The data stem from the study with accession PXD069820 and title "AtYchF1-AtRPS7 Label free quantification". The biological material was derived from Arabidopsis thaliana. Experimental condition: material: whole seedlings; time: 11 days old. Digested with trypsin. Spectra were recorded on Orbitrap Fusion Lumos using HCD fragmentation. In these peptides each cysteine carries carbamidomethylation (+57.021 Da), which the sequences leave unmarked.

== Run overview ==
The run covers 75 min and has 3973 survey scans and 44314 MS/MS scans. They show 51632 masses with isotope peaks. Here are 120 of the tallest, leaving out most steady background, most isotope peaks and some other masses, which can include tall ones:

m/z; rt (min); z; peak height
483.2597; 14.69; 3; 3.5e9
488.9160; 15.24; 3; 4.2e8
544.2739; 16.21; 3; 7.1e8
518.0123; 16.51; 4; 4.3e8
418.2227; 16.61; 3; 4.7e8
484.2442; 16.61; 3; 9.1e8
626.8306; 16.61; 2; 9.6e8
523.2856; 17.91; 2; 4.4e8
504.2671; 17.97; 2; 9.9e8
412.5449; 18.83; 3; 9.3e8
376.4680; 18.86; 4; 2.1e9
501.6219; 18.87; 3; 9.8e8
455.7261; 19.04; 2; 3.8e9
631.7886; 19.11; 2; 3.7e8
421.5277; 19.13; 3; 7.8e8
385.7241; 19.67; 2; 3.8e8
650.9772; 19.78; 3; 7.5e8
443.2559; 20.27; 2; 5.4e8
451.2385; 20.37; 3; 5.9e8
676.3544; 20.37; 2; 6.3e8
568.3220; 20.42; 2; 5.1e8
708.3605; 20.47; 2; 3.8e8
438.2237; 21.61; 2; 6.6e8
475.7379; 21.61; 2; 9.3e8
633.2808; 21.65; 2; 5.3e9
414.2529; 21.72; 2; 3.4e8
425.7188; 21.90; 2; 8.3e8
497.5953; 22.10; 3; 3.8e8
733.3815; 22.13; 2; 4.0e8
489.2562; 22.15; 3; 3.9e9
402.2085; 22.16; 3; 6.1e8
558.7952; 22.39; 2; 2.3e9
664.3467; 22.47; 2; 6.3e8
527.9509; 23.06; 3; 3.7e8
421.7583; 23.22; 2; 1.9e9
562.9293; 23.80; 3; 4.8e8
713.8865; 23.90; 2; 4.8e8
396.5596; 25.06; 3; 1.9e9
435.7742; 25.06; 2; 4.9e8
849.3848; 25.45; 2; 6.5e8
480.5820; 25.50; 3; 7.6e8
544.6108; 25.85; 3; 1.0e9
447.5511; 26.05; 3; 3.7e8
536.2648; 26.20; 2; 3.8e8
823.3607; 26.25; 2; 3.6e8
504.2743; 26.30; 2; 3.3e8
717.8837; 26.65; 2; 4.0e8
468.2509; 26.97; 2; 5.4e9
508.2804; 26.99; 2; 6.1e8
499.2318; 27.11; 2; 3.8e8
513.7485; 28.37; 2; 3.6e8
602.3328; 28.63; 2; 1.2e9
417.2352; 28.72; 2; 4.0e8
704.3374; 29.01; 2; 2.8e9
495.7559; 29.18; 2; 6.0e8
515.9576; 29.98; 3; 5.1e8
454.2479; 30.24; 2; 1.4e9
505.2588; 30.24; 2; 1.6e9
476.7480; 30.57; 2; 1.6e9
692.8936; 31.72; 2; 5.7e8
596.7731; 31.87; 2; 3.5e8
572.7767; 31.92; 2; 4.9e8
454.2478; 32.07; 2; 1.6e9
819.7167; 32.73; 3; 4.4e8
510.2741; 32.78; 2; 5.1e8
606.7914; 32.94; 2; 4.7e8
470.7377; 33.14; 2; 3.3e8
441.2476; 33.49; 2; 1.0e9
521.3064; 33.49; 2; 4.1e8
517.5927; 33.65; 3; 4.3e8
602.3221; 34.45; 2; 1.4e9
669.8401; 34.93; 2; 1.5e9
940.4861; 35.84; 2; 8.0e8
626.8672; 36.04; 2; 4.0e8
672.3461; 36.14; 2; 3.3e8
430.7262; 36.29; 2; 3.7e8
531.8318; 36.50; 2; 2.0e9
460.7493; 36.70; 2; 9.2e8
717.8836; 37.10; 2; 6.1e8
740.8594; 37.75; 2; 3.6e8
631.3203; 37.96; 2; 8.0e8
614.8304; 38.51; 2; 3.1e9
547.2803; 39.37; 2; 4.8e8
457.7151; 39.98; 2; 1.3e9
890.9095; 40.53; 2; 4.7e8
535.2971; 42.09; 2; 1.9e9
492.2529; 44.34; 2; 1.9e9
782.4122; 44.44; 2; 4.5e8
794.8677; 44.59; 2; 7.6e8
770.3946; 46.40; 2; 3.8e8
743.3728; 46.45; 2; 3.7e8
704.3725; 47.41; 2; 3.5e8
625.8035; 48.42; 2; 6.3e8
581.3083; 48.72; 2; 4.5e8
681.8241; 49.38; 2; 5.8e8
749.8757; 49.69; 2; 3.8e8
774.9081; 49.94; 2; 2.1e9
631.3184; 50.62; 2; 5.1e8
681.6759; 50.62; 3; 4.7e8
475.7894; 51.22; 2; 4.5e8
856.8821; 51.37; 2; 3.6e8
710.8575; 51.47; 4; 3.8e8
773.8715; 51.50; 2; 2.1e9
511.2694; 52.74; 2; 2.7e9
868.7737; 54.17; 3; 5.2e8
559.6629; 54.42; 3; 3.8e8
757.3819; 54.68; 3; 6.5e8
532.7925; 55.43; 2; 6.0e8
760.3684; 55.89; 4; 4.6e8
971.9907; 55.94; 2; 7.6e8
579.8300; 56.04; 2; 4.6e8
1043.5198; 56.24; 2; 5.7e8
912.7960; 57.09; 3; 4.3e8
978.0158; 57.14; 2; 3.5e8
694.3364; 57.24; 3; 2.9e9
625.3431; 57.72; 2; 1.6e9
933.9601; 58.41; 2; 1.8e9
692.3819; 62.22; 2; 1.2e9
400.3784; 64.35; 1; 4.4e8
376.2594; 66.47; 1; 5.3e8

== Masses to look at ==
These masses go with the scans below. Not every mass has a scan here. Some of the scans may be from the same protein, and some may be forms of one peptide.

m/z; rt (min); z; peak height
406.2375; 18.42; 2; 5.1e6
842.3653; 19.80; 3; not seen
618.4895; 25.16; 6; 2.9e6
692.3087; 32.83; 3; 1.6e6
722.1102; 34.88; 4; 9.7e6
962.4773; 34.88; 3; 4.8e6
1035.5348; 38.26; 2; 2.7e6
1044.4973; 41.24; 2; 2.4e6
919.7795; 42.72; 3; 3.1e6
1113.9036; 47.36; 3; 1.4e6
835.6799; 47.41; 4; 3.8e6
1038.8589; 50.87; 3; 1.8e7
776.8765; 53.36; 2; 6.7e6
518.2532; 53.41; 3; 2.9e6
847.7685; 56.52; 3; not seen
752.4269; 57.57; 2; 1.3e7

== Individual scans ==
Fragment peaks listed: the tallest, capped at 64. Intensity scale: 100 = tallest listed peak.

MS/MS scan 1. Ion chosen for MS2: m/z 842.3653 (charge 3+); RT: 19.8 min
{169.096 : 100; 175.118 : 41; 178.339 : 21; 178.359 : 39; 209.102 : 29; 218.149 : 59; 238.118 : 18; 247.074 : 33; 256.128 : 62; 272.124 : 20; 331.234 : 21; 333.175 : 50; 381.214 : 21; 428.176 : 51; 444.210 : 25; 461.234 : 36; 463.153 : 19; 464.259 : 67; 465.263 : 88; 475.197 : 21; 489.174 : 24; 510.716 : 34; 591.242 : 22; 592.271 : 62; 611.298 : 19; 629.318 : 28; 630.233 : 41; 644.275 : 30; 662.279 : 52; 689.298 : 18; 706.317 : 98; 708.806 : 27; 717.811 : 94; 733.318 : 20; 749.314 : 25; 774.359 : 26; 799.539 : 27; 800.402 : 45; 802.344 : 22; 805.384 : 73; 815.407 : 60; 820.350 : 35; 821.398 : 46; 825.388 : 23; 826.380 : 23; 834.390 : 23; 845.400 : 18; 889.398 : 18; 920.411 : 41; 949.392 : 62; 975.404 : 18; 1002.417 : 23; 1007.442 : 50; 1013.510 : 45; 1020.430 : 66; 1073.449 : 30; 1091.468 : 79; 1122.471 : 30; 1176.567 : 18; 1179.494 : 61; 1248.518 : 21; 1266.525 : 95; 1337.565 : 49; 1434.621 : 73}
Assignment: MDTDKASAEAAPASGDSDVNMQDAK 99%
Ions assigned:
m/z 169.096: internal AP
m/z 218.149: y2+
m/z 238.118: internal PAS-H2O
m/z 247.074: b2+
m/z 256.128: internal PAS
m/z 272.124: internal AEA
m/z 333.175: y3+
m/z 428.176: internal PASGD
m/z 444.210: y4-NH3+
m/z 461.234: y4+
m/z 463.153: b4+
m/z 475.197: b9++
m/z 489.174: internal NMQD
m/z 510.716: b10++
m/z 591.242: b5+
m/z 592.271: y5+
m/z 644.275: b6-H2O+
m/z 662.279: b6+
m/z 689.298: y6-NH3+
m/z 706.317: y6+
m/z 708.806: y14-H2O++
m/z 717.811: y14++
m/z 749.314: b7+
m/z 802.344: b8-H2O+
m/z 805.384: y7+
m/z 820.350: b8+
m/z 920.411: y8+
m/z 949.392: b9+
m/z 1002.417: b10-H2O+
m/z 1007.442: y9+
m/z 1020.430: b10+
m/z 1073.449: b11-H2O+
m/z 1091.468: b11+
m/z 1122.471: y10+
m/z 1179.494: y11+
m/z 1248.518: y12-H2O+
m/z 1266.525: y12+
m/z 1337.565: y13+
m/z 1434.621: y14+

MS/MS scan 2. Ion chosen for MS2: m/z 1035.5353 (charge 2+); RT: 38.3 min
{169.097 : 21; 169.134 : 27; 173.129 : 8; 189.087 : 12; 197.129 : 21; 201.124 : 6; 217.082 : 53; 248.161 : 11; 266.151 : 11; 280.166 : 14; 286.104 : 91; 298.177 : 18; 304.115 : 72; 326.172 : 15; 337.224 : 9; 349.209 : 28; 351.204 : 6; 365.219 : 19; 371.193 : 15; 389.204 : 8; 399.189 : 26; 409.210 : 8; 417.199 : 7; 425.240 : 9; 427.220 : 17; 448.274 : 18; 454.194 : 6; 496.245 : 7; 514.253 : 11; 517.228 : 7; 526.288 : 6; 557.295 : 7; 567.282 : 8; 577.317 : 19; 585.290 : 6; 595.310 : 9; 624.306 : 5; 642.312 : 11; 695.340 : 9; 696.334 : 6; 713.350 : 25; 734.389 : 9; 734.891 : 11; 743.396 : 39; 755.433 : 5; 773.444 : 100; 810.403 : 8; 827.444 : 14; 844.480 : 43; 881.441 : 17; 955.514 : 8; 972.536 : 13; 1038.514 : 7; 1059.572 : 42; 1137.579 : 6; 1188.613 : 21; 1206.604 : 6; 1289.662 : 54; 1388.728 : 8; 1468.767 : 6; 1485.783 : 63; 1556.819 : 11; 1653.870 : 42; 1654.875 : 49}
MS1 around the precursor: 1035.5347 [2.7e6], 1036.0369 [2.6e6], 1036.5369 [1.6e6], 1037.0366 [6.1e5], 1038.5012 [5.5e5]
Assignment: SESLPAPVTESQAPVEVTTK 99%
Ions assigned:
m/z 169.097: internal PA
m/z 169.134: internal PV-CO
m/z 173.129: internal SL-CO
m/z 189.087: a2+
m/z 197.129: internal PV
m/z 201.124: internal SL
m/z 217.082: b2+
m/z 248.161: y2+
m/z 266.151: internal PAP
m/z 280.166: internal SLP-H2O
m/z 286.104: b3-H2O+
m/z 298.177: internal SLP
m/z 304.115: b3+
m/z 326.172: internal PVE
m/z 349.209: y3+
m/z 365.219: internal PAPV
m/z 389.204: a4+
m/z 399.189: b4-H2O+
m/z 417.199: b4+
m/z 425.240: internal PVEV
m/z 427.220: internal ESLP
m/z 448.274: y4+
m/z 496.245: b5-H2O+
m/z 514.253: b5+
m/z 526.288: internal PVEVT
m/z 557.295: a6+
m/z 567.282: b6-H2O+
m/z 577.317: y5+
m/z 585.290: b6+
m/z 595.310: internal PAPVTE
m/z 642.312: internal PVTESQ
m/z 734.389: y14-H2O++
m/z 734.891: y14-H2O++ M+1
m/z 743.396: y14++
m/z 755.433: y7-H2O+
m/z 773.444: y7+
m/z 827.444: y16++
m/z 844.480: y8+
m/z 955.514: y9-NH3+
m/z 972.536: y9+
m/z 1059.572: y10+
m/z 1188.613: y11+
m/z 1289.662: y12+
m/z 1388.728: y13+
m/z 1468.767: y14-NH3+
m/z 1485.783: y14+
m/z 1556.819: y15+
m/z 1653.870: y16+
m/z 1654.875: y16+ M+1

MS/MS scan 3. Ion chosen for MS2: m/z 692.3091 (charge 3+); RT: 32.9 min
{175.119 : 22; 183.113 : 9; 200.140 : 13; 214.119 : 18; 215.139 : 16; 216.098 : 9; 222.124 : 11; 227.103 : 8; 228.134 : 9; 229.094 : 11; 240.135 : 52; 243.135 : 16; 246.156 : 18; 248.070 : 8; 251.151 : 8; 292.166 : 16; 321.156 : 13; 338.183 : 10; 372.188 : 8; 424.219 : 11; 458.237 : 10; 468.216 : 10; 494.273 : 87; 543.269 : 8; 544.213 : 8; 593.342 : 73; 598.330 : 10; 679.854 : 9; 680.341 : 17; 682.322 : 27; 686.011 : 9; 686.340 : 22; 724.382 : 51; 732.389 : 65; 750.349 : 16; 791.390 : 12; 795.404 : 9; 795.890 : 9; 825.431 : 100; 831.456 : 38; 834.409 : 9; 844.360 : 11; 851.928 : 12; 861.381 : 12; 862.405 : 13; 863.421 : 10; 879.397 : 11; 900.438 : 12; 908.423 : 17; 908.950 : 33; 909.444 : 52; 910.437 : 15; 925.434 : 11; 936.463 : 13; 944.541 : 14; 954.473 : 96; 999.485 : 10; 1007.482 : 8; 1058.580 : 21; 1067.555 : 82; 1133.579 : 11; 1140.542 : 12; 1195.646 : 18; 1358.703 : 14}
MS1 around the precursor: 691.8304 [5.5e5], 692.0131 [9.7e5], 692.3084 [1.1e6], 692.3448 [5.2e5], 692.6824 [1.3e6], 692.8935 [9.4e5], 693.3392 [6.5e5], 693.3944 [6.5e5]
Assignment: SCCTSVNEVICHGIPDAR 90%
Ions assigned:
m/z 175.119: y1+
m/z 246.156: y2+
m/z 248.070: b2+
m/z 458.237: y4+
m/z 682.322: y12-NH3++
m/z 834.409: y15++
m/z 925.434: y8+
Looks chimeric with: EKNNTEYKLETMVGVYR (3+, m/z 692.02): y2+ 338.183, b3+ 372.188, y4+ 494.273, y5+ 593.342, y6+ 724.382, y7+ 825.431, y8+ 954.473, b8+ 1007.482, y9+ 1067.555, y10+ 1195.646

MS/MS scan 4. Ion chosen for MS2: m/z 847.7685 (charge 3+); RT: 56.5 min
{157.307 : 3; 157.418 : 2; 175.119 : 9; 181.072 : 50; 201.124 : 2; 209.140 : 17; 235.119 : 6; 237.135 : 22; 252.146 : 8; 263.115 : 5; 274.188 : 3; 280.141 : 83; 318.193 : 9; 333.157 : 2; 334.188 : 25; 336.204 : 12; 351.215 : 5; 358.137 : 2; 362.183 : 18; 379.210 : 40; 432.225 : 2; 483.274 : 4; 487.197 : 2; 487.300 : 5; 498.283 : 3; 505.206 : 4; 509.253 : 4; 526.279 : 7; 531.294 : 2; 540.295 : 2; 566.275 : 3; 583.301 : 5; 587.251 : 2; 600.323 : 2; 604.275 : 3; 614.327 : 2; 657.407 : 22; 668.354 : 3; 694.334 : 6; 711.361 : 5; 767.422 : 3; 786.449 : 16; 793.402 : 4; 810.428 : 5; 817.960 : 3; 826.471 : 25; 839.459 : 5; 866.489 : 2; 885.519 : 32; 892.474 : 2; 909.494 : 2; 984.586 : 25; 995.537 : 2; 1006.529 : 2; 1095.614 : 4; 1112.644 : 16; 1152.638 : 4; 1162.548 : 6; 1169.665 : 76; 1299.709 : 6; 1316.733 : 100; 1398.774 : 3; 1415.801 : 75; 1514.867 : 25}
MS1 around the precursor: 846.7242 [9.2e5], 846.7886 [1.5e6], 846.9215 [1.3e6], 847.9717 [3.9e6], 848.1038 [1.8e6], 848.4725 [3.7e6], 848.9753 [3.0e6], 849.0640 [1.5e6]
Assignment: VVHEATIAAGGYPSPLNYYFFPK 60%
Ions assigned:
m/z 318.193: b3-H2O+
m/z 336.204: b3+
m/z 892.474: b9+
m/z 1006.529: b11+

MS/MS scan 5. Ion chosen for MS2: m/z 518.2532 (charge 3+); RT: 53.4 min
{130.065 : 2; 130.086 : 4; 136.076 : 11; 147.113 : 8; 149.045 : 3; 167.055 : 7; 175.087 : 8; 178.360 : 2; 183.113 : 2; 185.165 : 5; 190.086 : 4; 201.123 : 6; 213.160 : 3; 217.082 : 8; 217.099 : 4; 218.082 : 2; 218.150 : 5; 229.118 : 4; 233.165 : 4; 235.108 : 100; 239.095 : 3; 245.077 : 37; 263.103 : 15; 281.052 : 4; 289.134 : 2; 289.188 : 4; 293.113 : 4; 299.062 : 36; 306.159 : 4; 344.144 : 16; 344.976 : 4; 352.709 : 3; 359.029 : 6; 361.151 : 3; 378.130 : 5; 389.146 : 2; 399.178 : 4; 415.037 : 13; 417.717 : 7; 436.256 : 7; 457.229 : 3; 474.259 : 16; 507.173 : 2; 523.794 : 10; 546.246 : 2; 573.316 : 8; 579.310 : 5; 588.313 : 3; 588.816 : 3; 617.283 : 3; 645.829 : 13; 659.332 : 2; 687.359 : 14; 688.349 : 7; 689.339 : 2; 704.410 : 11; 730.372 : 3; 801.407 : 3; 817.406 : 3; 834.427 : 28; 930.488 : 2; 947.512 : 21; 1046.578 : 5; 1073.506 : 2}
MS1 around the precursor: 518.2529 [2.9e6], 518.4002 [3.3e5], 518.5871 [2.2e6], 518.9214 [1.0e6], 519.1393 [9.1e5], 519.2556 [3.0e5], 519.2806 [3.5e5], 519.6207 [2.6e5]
Assignment: DFDEVLFNHFAAK 99%
Ions assigned:
m/z 130.086: y1-NH3+
m/z 147.113: y1+
m/z 185.165: internal VL-CO
m/z 201.123: y2-NH3+
m/z 213.160: internal VL
m/z 217.082: internal DE-CO
m/z 218.082: internal DE-CO M+1
m/z 218.150: y2+
m/z 229.118: internal EV
m/z 235.108: a2+
m/z 245.077: internal DE
m/z 263.103: b2+
m/z 289.188: y3+
m/z 344.144: internal DEV
m/z 378.130: b3+
m/z 399.178: internal FNH
m/z 417.717: y7++
m/z 436.256: y4+
m/z 457.229: internal DEVL
m/z 474.259: y8++
m/z 507.173: b4+
m/z 523.794: y9++
m/z 546.246: internal FNHF
m/z 573.316: y5+
m/z 579.310: y10-H2O++
m/z 588.313: y10++
m/z 588.816: y10++ M+1
m/z 645.829: y11++
m/z 687.359: y6+
m/z 817.406: y7-NH3+
m/z 834.427: y7+
m/z 930.488: y8-NH3+
m/z 947.512: y8+
m/z 1046.578: y9+

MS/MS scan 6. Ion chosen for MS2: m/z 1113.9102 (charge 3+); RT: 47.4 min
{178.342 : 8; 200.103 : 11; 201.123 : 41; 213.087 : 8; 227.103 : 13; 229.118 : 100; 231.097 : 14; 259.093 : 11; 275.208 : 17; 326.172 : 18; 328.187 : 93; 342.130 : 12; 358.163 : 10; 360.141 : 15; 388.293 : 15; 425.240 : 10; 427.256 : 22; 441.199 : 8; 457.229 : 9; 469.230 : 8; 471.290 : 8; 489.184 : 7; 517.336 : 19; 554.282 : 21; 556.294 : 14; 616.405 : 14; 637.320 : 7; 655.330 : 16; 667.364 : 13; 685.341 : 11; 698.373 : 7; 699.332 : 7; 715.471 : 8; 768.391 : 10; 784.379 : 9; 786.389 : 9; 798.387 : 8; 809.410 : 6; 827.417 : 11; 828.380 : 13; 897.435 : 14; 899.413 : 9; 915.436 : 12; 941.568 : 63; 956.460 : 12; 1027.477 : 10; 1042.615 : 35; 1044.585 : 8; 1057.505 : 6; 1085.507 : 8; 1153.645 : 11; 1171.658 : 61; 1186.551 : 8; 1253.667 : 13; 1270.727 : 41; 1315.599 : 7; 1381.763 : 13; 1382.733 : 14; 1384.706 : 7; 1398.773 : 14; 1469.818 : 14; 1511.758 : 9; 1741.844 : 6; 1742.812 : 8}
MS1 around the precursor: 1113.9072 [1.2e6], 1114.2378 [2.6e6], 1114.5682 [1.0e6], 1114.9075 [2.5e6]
Assignment: DLVVEETEKPIEETEEAQVETPEVVEIKK 90%
Ions assigned:
m/z 200.103: internal AQ
m/z 201.123: a2+
m/z 213.087: internal ET-H2O
m/z 227.103: internal PE
m/z 229.118: b2+
m/z 231.097: internal ET
m/z 259.093: internal EE
m/z 275.208: y2+
m/z 326.172: internal PEV
m/z 328.187: b3+
m/z 342.130: internal EET-H2O
m/z 358.163: internal VEE
m/z 360.141: internal EET
m/z 388.293: y3+
m/z 425.240: internal PEVV
m/z 427.256: b4+
m/z 457.229: internal VVEE
m/z 469.230: internal PIEE
m/z 471.290: y8++
m/z 489.184: internal EETE
m/z 517.336: y4+
m/z 554.282: internal PEVVE
m/z 556.294: b5+
m/z 616.405: y5+
m/z 667.364: internal PEVVEI
m/z 685.341: b6+
m/z 715.471: y6+
m/z 786.389: b7+
m/z 798.387: b14-NH3++
m/z 915.436: b8+
m/z 941.568: y8+
m/z 1042.615: y9+
m/z 1153.645: y10-H2O+
m/z 1171.658: y10+
m/z 1253.667: b11+
m/z 1270.727: y11+
m/z 1381.763: y12-NH3+
m/z 1398.773: y12+
m/z 1469.818: y13+
m/z 1511.758: b13+
m/z 1741.844: b15+

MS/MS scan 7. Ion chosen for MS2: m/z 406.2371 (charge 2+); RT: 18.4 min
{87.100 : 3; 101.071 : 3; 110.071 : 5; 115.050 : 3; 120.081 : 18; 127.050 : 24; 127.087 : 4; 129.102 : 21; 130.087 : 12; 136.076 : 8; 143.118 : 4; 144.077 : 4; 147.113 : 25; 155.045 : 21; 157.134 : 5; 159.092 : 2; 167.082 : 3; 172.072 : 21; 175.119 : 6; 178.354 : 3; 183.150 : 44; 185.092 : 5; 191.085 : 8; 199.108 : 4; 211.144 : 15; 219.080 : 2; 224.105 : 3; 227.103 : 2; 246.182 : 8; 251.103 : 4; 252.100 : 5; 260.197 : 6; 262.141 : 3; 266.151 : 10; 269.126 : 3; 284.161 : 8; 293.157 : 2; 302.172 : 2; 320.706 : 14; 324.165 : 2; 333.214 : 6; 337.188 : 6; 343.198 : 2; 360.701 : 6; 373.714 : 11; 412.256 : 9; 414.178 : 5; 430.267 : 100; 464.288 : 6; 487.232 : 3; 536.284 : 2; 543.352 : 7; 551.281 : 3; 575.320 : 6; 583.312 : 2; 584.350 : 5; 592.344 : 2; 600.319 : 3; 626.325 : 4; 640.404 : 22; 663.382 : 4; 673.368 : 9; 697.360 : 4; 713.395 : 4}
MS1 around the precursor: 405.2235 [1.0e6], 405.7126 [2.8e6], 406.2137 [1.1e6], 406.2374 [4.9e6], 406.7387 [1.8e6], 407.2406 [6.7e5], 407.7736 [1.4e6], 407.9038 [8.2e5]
Assignment: GNPIPSVK 99%
Ions assigned:
m/z 129.102: y1-H2O+
m/z 130.087: y1-NH3+
m/z 144.077: a2+
m/z 147.113: y1+
m/z 155.045: b2-NH3+
m/z 167.082: internal PS-H2O
m/z 172.072: b2+
m/z 183.150: internal PI-CO
m/z 185.092: internal PS
m/z 211.144: internal PI
m/z 246.182: y2+
m/z 252.100: b3-NH3+
m/z 266.151: internal PSV-H2O
m/z 269.126: b3+
m/z 284.161: internal PSV
m/z 320.706: y6++
m/z 333.214: y3+
m/z 412.256: y4-H2O+
m/z 430.267: y4+
m/z 543.352: y5+
m/z 640.404: y6+

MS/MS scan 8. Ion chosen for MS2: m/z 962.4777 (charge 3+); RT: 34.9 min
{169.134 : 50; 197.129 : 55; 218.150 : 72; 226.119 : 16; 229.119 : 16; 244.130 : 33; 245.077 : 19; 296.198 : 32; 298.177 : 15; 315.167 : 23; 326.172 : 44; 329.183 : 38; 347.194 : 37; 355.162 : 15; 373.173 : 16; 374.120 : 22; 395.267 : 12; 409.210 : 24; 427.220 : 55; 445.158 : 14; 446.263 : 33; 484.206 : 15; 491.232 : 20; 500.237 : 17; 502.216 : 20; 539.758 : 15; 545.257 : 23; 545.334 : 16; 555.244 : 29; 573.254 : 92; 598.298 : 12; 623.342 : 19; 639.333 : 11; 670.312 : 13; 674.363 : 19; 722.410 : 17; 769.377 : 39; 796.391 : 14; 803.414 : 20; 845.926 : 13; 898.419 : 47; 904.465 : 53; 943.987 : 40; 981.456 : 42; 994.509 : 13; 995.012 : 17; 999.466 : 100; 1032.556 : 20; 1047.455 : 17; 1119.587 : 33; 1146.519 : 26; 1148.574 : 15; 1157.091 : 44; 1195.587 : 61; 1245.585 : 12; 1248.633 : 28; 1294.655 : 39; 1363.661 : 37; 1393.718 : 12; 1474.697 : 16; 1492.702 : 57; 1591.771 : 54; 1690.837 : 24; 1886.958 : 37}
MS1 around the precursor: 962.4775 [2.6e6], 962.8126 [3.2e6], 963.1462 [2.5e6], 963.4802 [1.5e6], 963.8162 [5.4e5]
Assignment: KDEEAPVETPVVVEDESKTEEVVEAK 99%
Ions assigned:
m/z 169.134: internal PV-CO
m/z 197.129: internal PV
m/z 218.150: y2+
m/z 226.119: b2-H2O+
m/z 229.119: internal VE
m/z 244.130: b2+
m/z 245.077: internal DE
m/z 296.198: internal PVV
m/z 298.177: internal TPV
m/z 326.172: internal PVE
m/z 329.183: y3-H2O+
m/z 347.194: y3+
m/z 355.162: b3-H2O+
m/z 373.173: b3+
m/z 374.120: internal DEE
m/z 395.267: internal PVVV
m/z 427.220: internal PVET
m/z 445.158: internal DEEA
m/z 446.263: y4+
m/z 484.206: b4-H2O+
m/z 491.232: b9-H2O++
m/z 500.237: b9++
m/z 502.216: b4+
m/z 539.758: b10-H2O++
m/z 545.257: a5+
m/z 545.334: y5+
m/z 555.244: b5-H2O+
m/z 573.254: b5+
m/z 598.298: b11++
m/z 623.342: internal PVETPV
m/z 639.333: internal PVVVED
m/z 670.312: b6+
m/z 769.377: b7+
m/z 796.391: y14++
m/z 803.414: y7+
m/z 845.926: y15++
m/z 898.419: b8+
m/z 904.465: y8+
m/z 943.987: y17++
m/z 981.456: b9-H2O+
m/z 994.509: y18++
m/z 995.012: y18++ M+1
m/z 999.466: b9+
m/z 1032.556: y9+
m/z 1119.587: y10+
m/z 1148.574: y21-NH3++
m/z 1157.091: y21++
m/z 1195.587: b11+
m/z 1248.633: y11+
m/z 1294.655: b12+
m/z 1363.661: y12+
m/z 1393.718: b13+
m/z 1474.697: y13-H2O+
m/z 1492.702: y13+
m/z 1591.771: y14+
m/z 1690.837: y15+
m/z 1886.958: y17+

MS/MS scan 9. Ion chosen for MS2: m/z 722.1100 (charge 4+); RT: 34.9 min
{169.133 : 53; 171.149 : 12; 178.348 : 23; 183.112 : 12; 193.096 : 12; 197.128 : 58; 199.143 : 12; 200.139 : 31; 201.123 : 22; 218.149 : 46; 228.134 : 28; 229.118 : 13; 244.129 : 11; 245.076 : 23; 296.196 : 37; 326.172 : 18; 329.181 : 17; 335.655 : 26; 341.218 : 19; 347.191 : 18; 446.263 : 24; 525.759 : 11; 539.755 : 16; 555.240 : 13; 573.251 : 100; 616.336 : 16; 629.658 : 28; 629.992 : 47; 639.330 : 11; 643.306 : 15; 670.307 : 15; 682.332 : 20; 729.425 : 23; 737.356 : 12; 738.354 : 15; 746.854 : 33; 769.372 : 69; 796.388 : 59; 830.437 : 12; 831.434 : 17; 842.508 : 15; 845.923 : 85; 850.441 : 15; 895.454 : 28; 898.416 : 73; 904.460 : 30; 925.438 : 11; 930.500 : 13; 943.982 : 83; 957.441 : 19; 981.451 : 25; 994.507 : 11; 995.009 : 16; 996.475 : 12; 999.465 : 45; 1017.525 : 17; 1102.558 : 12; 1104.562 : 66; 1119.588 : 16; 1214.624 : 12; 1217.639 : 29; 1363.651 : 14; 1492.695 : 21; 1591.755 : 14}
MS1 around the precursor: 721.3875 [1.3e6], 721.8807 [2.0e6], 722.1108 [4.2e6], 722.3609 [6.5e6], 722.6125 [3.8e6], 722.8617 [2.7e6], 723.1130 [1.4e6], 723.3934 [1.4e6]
Same neutral mass as scan 8, in a different charge state and at about the same time. Shared peaks include that scan's y10+, y12+, y13+, y14+, y14++, y15++, y17++ and y18++.
Assignment: KDEEAPVETPVVVEDESKTEEVVEAK 99%
Ions assigned:
m/z 169.133: internal PV-CO
m/z 171.149: internal VV-CO
m/z 197.128: internal PV
m/z 199.143: internal VV
m/z 200.139: y2-H2O+
m/z 201.123: y2-NH3+
m/z 218.149: y2+
m/z 229.118: internal VE
m/z 244.129: b2+
m/z 245.076: internal DE
m/z 296.196: internal PVV
m/z 326.172: internal PVE
m/z 329.181: y3-H2O+
m/z 335.655: b6++
m/z 347.191: y3+
m/z 446.263: y4+
m/z 539.755: b10-H2O++
m/z 555.240: b5-H2O+
m/z 573.251: b5+
m/z 629.658: y17+++
m/z 629.992: y17+++ M+1
m/z 639.330: internal PVVVED
m/z 670.307: b6+
m/z 682.332: y12++
m/z 746.854: y13++
m/z 769.372: b7+
m/z 796.388: y14++
m/z 845.923: y15++
m/z 895.454: y16++
m/z 898.416: b8+
m/z 904.460: y8+
m/z 943.982: y17++
m/z 981.451: b9-H2O+
m/z 994.507: y18++
m/z 995.009: y18++ M+1
m/z 999.465: b9+
m/z 1102.558: y10-NH3+
m/z 1119.588: y10+
m/z 1363.651: y12+
m/z 1492.695: y13+
m/z 1591.755: y14+

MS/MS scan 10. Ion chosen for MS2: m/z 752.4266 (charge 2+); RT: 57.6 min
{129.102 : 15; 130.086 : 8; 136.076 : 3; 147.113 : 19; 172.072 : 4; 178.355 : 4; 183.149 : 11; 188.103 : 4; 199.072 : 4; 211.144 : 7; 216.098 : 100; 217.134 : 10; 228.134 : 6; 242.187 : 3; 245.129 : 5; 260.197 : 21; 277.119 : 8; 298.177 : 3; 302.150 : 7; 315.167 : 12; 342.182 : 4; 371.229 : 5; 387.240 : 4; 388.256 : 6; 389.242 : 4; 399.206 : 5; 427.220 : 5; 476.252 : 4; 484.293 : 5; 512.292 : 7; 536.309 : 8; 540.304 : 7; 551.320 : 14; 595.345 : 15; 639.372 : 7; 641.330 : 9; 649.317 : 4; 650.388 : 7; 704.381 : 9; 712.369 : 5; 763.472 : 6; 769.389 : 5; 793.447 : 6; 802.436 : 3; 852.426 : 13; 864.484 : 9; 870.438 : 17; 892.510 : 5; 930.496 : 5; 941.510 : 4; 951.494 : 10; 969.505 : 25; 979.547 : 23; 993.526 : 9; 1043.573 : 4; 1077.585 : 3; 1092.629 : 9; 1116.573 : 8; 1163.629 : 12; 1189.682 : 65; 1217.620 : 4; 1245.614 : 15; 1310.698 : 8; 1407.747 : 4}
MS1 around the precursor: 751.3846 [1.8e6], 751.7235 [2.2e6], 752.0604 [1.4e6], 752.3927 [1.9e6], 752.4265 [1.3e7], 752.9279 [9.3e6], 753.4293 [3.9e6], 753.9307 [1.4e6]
Assignment: TNVPLSELVYGALK 99%
Ions assigned:
m/z 129.102: y1-H2O+
m/z 130.086: y1-NH3+
m/z 136.076: imm Y
m/z 147.113: y1+
m/z 183.149: internal PL-CO
m/z 188.103: a2+
m/z 199.072: b2-NH3+
m/z 211.144: internal PL
m/z 216.098: b2+
m/z 242.187: y2-H2O+
m/z 260.197: y2+
m/z 298.177: internal PLS
m/z 315.167: b3+
m/z 371.229: y4-NH3+
m/z 388.256: y4+
m/z 427.220: internal PLSE
m/z 540.304: internal PLSEL
m/z 551.320: y5+
m/z 595.345: y11++
m/z 639.372: internal PLSELV
m/z 650.388: y6+
m/z 763.472: y7+
m/z 892.510: y8+
m/z 979.547: y9+
m/z 1092.629: y10+
m/z 1189.682: y11+

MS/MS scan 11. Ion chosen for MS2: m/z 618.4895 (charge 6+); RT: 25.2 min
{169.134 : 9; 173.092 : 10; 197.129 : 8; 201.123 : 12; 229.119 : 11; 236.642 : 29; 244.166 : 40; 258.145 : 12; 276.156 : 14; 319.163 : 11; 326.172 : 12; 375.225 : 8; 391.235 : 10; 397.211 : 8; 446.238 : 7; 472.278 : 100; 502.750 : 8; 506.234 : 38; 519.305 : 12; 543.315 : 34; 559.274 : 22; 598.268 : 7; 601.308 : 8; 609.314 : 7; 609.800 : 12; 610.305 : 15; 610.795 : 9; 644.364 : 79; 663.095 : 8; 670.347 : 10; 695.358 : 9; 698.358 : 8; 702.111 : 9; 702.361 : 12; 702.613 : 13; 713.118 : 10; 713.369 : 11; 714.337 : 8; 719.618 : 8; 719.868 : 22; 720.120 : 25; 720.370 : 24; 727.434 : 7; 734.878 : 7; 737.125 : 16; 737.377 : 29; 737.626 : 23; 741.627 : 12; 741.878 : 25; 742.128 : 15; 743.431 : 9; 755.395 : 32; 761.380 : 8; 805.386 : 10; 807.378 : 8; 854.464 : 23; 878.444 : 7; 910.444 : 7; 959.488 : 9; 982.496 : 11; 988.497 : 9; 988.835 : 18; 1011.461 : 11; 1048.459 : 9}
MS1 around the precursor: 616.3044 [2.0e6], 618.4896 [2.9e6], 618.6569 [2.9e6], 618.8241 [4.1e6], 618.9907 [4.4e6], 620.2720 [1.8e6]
Assignment: KTEEAPVVVEEEKKPEAEEEKPAVEASVTAPVEK 90%
Ions assigned:
m/z 169.134: internal PV-CO
m/z 173.092: internal TA
m/z 197.129: internal PV
m/z 201.123: internal VT
m/z 229.119: internal VE
m/z 236.642: y4++
m/z 258.145: y2-H2O+
m/z 276.156: y2+
m/z 326.172: internal PVE
m/z 375.225: y3+
m/z 397.211: internal EAPV
m/z 472.278: y4+
m/z 543.315: y5+
m/z 559.274: b5+
m/z 644.364: y6+
m/z 734.878: b13++
m/z 743.431: y7+
m/z 755.395: b7+
m/z 854.464: b8+
m/z 959.488: b26+++
m/z 988.497: b27+++
m/z 988.835: b27+++ M+1

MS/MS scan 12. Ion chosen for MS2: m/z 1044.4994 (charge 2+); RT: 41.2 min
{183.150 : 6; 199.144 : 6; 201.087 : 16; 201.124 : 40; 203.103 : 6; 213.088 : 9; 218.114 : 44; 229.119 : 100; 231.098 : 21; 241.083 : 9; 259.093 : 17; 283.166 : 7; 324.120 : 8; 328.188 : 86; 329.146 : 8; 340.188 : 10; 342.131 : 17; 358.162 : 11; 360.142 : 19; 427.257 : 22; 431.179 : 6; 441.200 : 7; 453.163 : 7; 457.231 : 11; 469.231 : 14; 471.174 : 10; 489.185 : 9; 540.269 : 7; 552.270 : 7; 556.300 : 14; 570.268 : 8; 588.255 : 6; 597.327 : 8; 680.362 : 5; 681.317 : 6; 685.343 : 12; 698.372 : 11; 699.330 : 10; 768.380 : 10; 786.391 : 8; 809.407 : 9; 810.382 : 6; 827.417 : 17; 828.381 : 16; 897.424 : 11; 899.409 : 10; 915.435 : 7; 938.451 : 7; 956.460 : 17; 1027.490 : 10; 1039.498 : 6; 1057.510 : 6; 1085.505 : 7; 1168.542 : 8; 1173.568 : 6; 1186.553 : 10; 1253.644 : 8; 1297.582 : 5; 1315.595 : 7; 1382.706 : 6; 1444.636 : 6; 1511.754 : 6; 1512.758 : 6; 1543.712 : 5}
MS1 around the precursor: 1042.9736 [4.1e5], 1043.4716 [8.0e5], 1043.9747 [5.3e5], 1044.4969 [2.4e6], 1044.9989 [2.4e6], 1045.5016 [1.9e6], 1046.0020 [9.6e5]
Compared with scan 6, this peptide measures about 1251.72 Da lighter. Recurring here: that scan's b2+, b3+, b4+, b5+, b6+, b7+, b8+ and b13+.
Assignment: DLVVEETEKPIEETEEAQ 99%
Ions assigned:
m/z 199.144: internal VV
m/z 201.087: y2-NH3+
m/z 201.124: a2+
m/z 203.103: internal ET-CO
m/z 213.088: internal ET-H2O
m/z 218.114: y2+
m/z 229.119: b2+
m/z 231.098: internal ET
m/z 241.083: internal EE-H2O
m/z 259.093: internal EE
m/z 328.188: b3+
m/z 329.146: y3-H2O+
m/z 340.188: internal PIE
m/z 342.131: internal EET-H2O
m/z 358.162: internal VEE
m/z 360.142: internal EET
m/z 427.257: b4+
m/z 431.179: internal TEEA
m/z 457.231: internal VVEE
m/z 469.231: internal PIEE
m/z 489.185: internal EETE
m/z 556.300: b5+
m/z 685.343: b6+
m/z 768.380: b7-H2O+
m/z 786.391: b7+
m/z 897.424: b8-H2O+
m/z 915.435: b8+
m/z 1173.568: y10+
m/z 1382.706: b12+
m/z 1511.754: b13+
m/z 1512.758: b13+ M+1

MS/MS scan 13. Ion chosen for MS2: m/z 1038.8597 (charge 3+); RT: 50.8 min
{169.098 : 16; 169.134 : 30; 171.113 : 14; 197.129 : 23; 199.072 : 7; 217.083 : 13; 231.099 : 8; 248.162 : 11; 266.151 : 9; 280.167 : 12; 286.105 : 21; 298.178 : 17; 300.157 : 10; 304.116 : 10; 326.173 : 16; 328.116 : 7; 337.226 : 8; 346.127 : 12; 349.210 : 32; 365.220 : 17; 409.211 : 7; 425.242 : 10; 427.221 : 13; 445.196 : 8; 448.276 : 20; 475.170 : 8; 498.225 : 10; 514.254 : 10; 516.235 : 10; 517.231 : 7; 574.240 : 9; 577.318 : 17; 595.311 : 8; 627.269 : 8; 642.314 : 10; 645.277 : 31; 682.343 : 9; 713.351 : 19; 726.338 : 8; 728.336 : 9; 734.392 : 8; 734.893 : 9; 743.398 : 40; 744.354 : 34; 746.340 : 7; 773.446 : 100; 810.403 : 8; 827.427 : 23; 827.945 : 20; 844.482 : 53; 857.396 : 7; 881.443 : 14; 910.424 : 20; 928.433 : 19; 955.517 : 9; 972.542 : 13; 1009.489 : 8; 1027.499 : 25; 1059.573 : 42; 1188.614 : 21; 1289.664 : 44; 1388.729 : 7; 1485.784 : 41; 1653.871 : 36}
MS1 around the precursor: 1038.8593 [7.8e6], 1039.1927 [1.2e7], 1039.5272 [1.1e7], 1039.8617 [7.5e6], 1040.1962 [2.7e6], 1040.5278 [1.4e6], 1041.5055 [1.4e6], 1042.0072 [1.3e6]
Against scan 2, the neutral mass is about 1044.50 Da heavier. Recurring here: scan 2's y9+, y10+, y11+, y12+, y13+, y14+, y14++ and y16+.
Assignment: AVESEEVTTVSESLPAPVTESQAPVEVTTK 99%
Ions assigned:
m/z 169.098: internal PA
m/z 169.134: internal PV-CO
m/z 171.113: b2+
m/z 197.129: internal PV
m/z 199.072: internal ES-H2O
m/z 217.083: internal ES
m/z 231.099: internal TE
m/z 248.162: y2+
m/z 266.151: internal PAP
m/z 280.167: internal SLP-H2O
m/z 286.105: internal SES-H2O
m/z 298.178: internal SLP
m/z 300.157: b3+
m/z 304.116: internal SES
m/z 326.173: internal PVE
m/z 328.116: internal ESE-H2O
m/z 346.127: internal ESE
m/z 349.210: y3+
m/z 365.220: internal PAPV
m/z 425.242: internal PVEV
m/z 427.221: internal ESLP
m/z 445.196: internal VESE
m/z 448.276: y4+
m/z 475.170: internal ESEE
m/z 498.225: b5-H2O+
m/z 514.254: internal PVTES
m/z 516.235: b5+
m/z 577.318: y5+
m/z 595.311: internal PAPVTE
m/z 627.269: b6-H2O+
m/z 642.314: internal PVTESQ
m/z 645.277: b6+
m/z 726.338: b7-H2O+
m/z 734.392: y14-H2O++
m/z 734.893: y14-NH3++
m/z 743.398: y14++
m/z 744.354: b7+
m/z 773.446: y7+
m/z 844.482: y8+
m/z 928.433: b9-H2O+
m/z 955.517: y9-NH3+
m/z 972.542: y9+
m/z 1027.499: b10-H2O+
m/z 1059.573: y10+
m/z 1188.614: y11+
m/z 1289.664: y12+
m/z 1388.729: y13+
m/z 1485.784: y14+
m/z 1653.871: y16+

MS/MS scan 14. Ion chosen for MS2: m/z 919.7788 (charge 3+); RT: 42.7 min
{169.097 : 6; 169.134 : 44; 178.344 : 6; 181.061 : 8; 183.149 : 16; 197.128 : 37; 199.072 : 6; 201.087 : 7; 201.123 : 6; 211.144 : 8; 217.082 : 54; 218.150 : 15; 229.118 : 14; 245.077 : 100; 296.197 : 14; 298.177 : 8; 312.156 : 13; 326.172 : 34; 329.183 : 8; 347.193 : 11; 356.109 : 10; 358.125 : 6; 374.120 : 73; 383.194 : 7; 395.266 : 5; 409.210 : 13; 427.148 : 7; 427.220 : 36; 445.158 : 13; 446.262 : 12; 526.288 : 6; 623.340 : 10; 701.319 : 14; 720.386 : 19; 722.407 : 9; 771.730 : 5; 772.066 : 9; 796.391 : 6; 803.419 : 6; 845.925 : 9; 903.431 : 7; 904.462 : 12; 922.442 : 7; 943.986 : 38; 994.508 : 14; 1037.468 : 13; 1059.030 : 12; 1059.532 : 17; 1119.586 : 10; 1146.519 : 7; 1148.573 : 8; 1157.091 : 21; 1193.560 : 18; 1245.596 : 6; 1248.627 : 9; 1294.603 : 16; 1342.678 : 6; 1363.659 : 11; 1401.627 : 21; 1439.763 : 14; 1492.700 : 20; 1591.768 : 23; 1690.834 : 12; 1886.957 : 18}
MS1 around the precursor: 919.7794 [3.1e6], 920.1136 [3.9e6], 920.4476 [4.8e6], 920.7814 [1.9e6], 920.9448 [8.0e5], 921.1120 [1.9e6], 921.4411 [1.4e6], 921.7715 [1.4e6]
Compared with scan 9, the neutral mass is about 128.10 Da lighter. Shared peaks include that scan's y10+, y12+, y13+, y14+, y14++, y15++, y17++ and y18++. Shifted by that mass: that scan's b5+ to 445.158 (b4+ here).
Assignment: DEEAPVETPVVVEDESKTEEVVEAK 99%
Ions assigned:
m/z 169.097: internal AP
m/z 169.134: internal PV-CO
m/z 197.128: internal PV
m/z 201.087: internal EA
m/z 201.123: y2-NH3+
m/z 217.082: a2+
m/z 218.150: y2+
m/z 229.118: internal VE
m/z 245.077: b2+
m/z 296.197: internal PVV
m/z 298.177: internal TPV
m/z 326.172: internal PVE
m/z 329.183: y3-H2O+
m/z 347.193: y3+
m/z 356.109: b3-H2O+
m/z 374.120: b3+
m/z 395.266: internal PVVV
m/z 427.148: b4-H2O+
m/z 427.220: internal PVET
m/z 445.158: b4+
m/z 446.262: y4+
m/z 623.340: internal PVETPV
m/z 796.391: y14++
m/z 803.419: y7+
m/z 845.925: y15++
m/z 904.462: y8+
m/z 943.986: y17++
m/z 994.508: y18++
m/z 1059.030: y19++
m/z 1059.532: y19++ M+1
m/z 1119.586: y10+
m/z 1148.573: y21-NH3++
m/z 1157.091: y21++
m/z 1248.627: y11+
m/z 1363.659: y12+
m/z 1492.700: y13+
m/z 1591.768: y14+
m/z 1690.834: y15+
m/z 1886.957: y17+

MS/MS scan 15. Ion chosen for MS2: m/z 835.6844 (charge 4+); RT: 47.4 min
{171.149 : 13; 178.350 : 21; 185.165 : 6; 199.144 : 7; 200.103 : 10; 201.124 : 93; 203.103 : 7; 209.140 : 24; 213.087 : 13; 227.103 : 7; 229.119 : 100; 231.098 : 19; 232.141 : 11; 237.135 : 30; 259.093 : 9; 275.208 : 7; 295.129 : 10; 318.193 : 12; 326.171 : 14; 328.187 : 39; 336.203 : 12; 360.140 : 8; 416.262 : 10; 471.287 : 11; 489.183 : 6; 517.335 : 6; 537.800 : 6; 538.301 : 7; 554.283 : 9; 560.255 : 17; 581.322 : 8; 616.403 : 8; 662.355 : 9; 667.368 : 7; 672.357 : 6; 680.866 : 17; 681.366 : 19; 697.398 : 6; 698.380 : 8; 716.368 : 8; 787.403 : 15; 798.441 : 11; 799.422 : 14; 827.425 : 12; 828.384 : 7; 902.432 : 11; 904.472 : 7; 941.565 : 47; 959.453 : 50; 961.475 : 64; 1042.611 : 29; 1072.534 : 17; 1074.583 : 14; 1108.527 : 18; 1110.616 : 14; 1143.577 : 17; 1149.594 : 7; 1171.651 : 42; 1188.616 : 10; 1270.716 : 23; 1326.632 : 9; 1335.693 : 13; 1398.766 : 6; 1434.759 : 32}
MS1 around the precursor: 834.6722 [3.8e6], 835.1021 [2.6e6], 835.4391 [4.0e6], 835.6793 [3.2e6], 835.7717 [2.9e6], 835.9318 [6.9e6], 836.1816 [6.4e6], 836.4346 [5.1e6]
The same neutral mass as scan 6, at another charge and at about the same time. The peaks in common include that scan's y2+, y4+, y5+, y8+, y8++, y9+, y10+ and y11+.
Assignment: DLVVEETEKPIEETEEAQVETPEVVEIKK 90%
Ions assigned:
m/z 201.124: a2+
m/z 229.119: b2+
m/z 275.208: y2+
m/z 326.171: internal PEV
m/z 328.187: b3+
m/z 360.140: internal EET
m/z 471.287: y8++
m/z 489.183: internal EETE
m/z 517.335: y4+
m/z 554.283: internal PEVVE
m/z 616.403: y5+
m/z 667.368: internal PEVVEI
m/z 941.565: y8+
m/z 1042.611: y9+
m/z 1171.651: y10+
m/z 1270.716: y11+
Looks chimeric with: RVQLAETYLSQAALGDANADAIGR (3+, m/z 835.10): y2+ 232.141, y4+ 416.262, b6+ 697.398, y7+ 716.368, y8+ 787.403, y9+ 902.432, y10+ 959.453, y11+ 1072.534, y12+ 1143.577

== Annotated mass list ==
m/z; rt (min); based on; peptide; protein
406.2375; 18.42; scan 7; GNPIPSVK; HSP70-15 (or a close relative)
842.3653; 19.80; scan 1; MDTDKASAEAAPASGDSDVNMQDAK; HSP70-15
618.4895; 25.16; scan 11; KTEEAPVVVEEEKKPEAEEEKPAVEASVTAPVEK; CCaP1
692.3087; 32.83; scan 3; SCCTSVNEVICHGIPDAR; MAP1A
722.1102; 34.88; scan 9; KDEEAPVETPVVVEDESKTEEVVEAK; CCaP1
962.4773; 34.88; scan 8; KDEEAPVETPVVVEDESKTEEVVEAK; CCaP1
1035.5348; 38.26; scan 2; SESLPAPVTESQAPVEVTTK; CCaP1
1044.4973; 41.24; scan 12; DLVVEETEKPIEETEEAQ; CCaP1
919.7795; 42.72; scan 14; DEEAPVETPVVVEDESKTEEVVEAK; CCaP1
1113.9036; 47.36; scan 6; DLVVEETEKPIEETEEAQVETPEVVEIKK; CCaP1
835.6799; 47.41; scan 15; DLVVEETEKPIEETEEAQVETPEVVEIKK; CCaP1
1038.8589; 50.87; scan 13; AVESEEVTTVSESLPAPVTESQAPVEVTTK; CCaP1
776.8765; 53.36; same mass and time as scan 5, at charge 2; DFDEVLFNHFAAK; HSP70-15 (or a close relative)
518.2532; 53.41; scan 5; DFDEVLFNHFAAK; HSP70-15 (or a close relative)
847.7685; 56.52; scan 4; VVHEATIAAGGYPSPLNYYFFPK (uncertain); MAP1A, if the peptide is right
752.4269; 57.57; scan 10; TNVPLSELVYGALK; HSP70-15 (or a close relative)

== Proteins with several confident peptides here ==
- Scans 1, 5, 7 and 10: 4 peptides of Heat shock 70 kDa protein 15 (HSP70-15, F4HQD4). These scans cover residues 233-245, 427-434, 520-544 and 582-595 of its 831 residues. 3 of the peptides could also come from a close relative.
- Scans 2, 6, 8, 9, 11, 12, 13, 14 and 15: 7 peptides of Cytosolic calcium-binding protein 1 (CCaP1, Q9SXE9). These scans cover residues 24-107 and 116-149 of its 152 residues.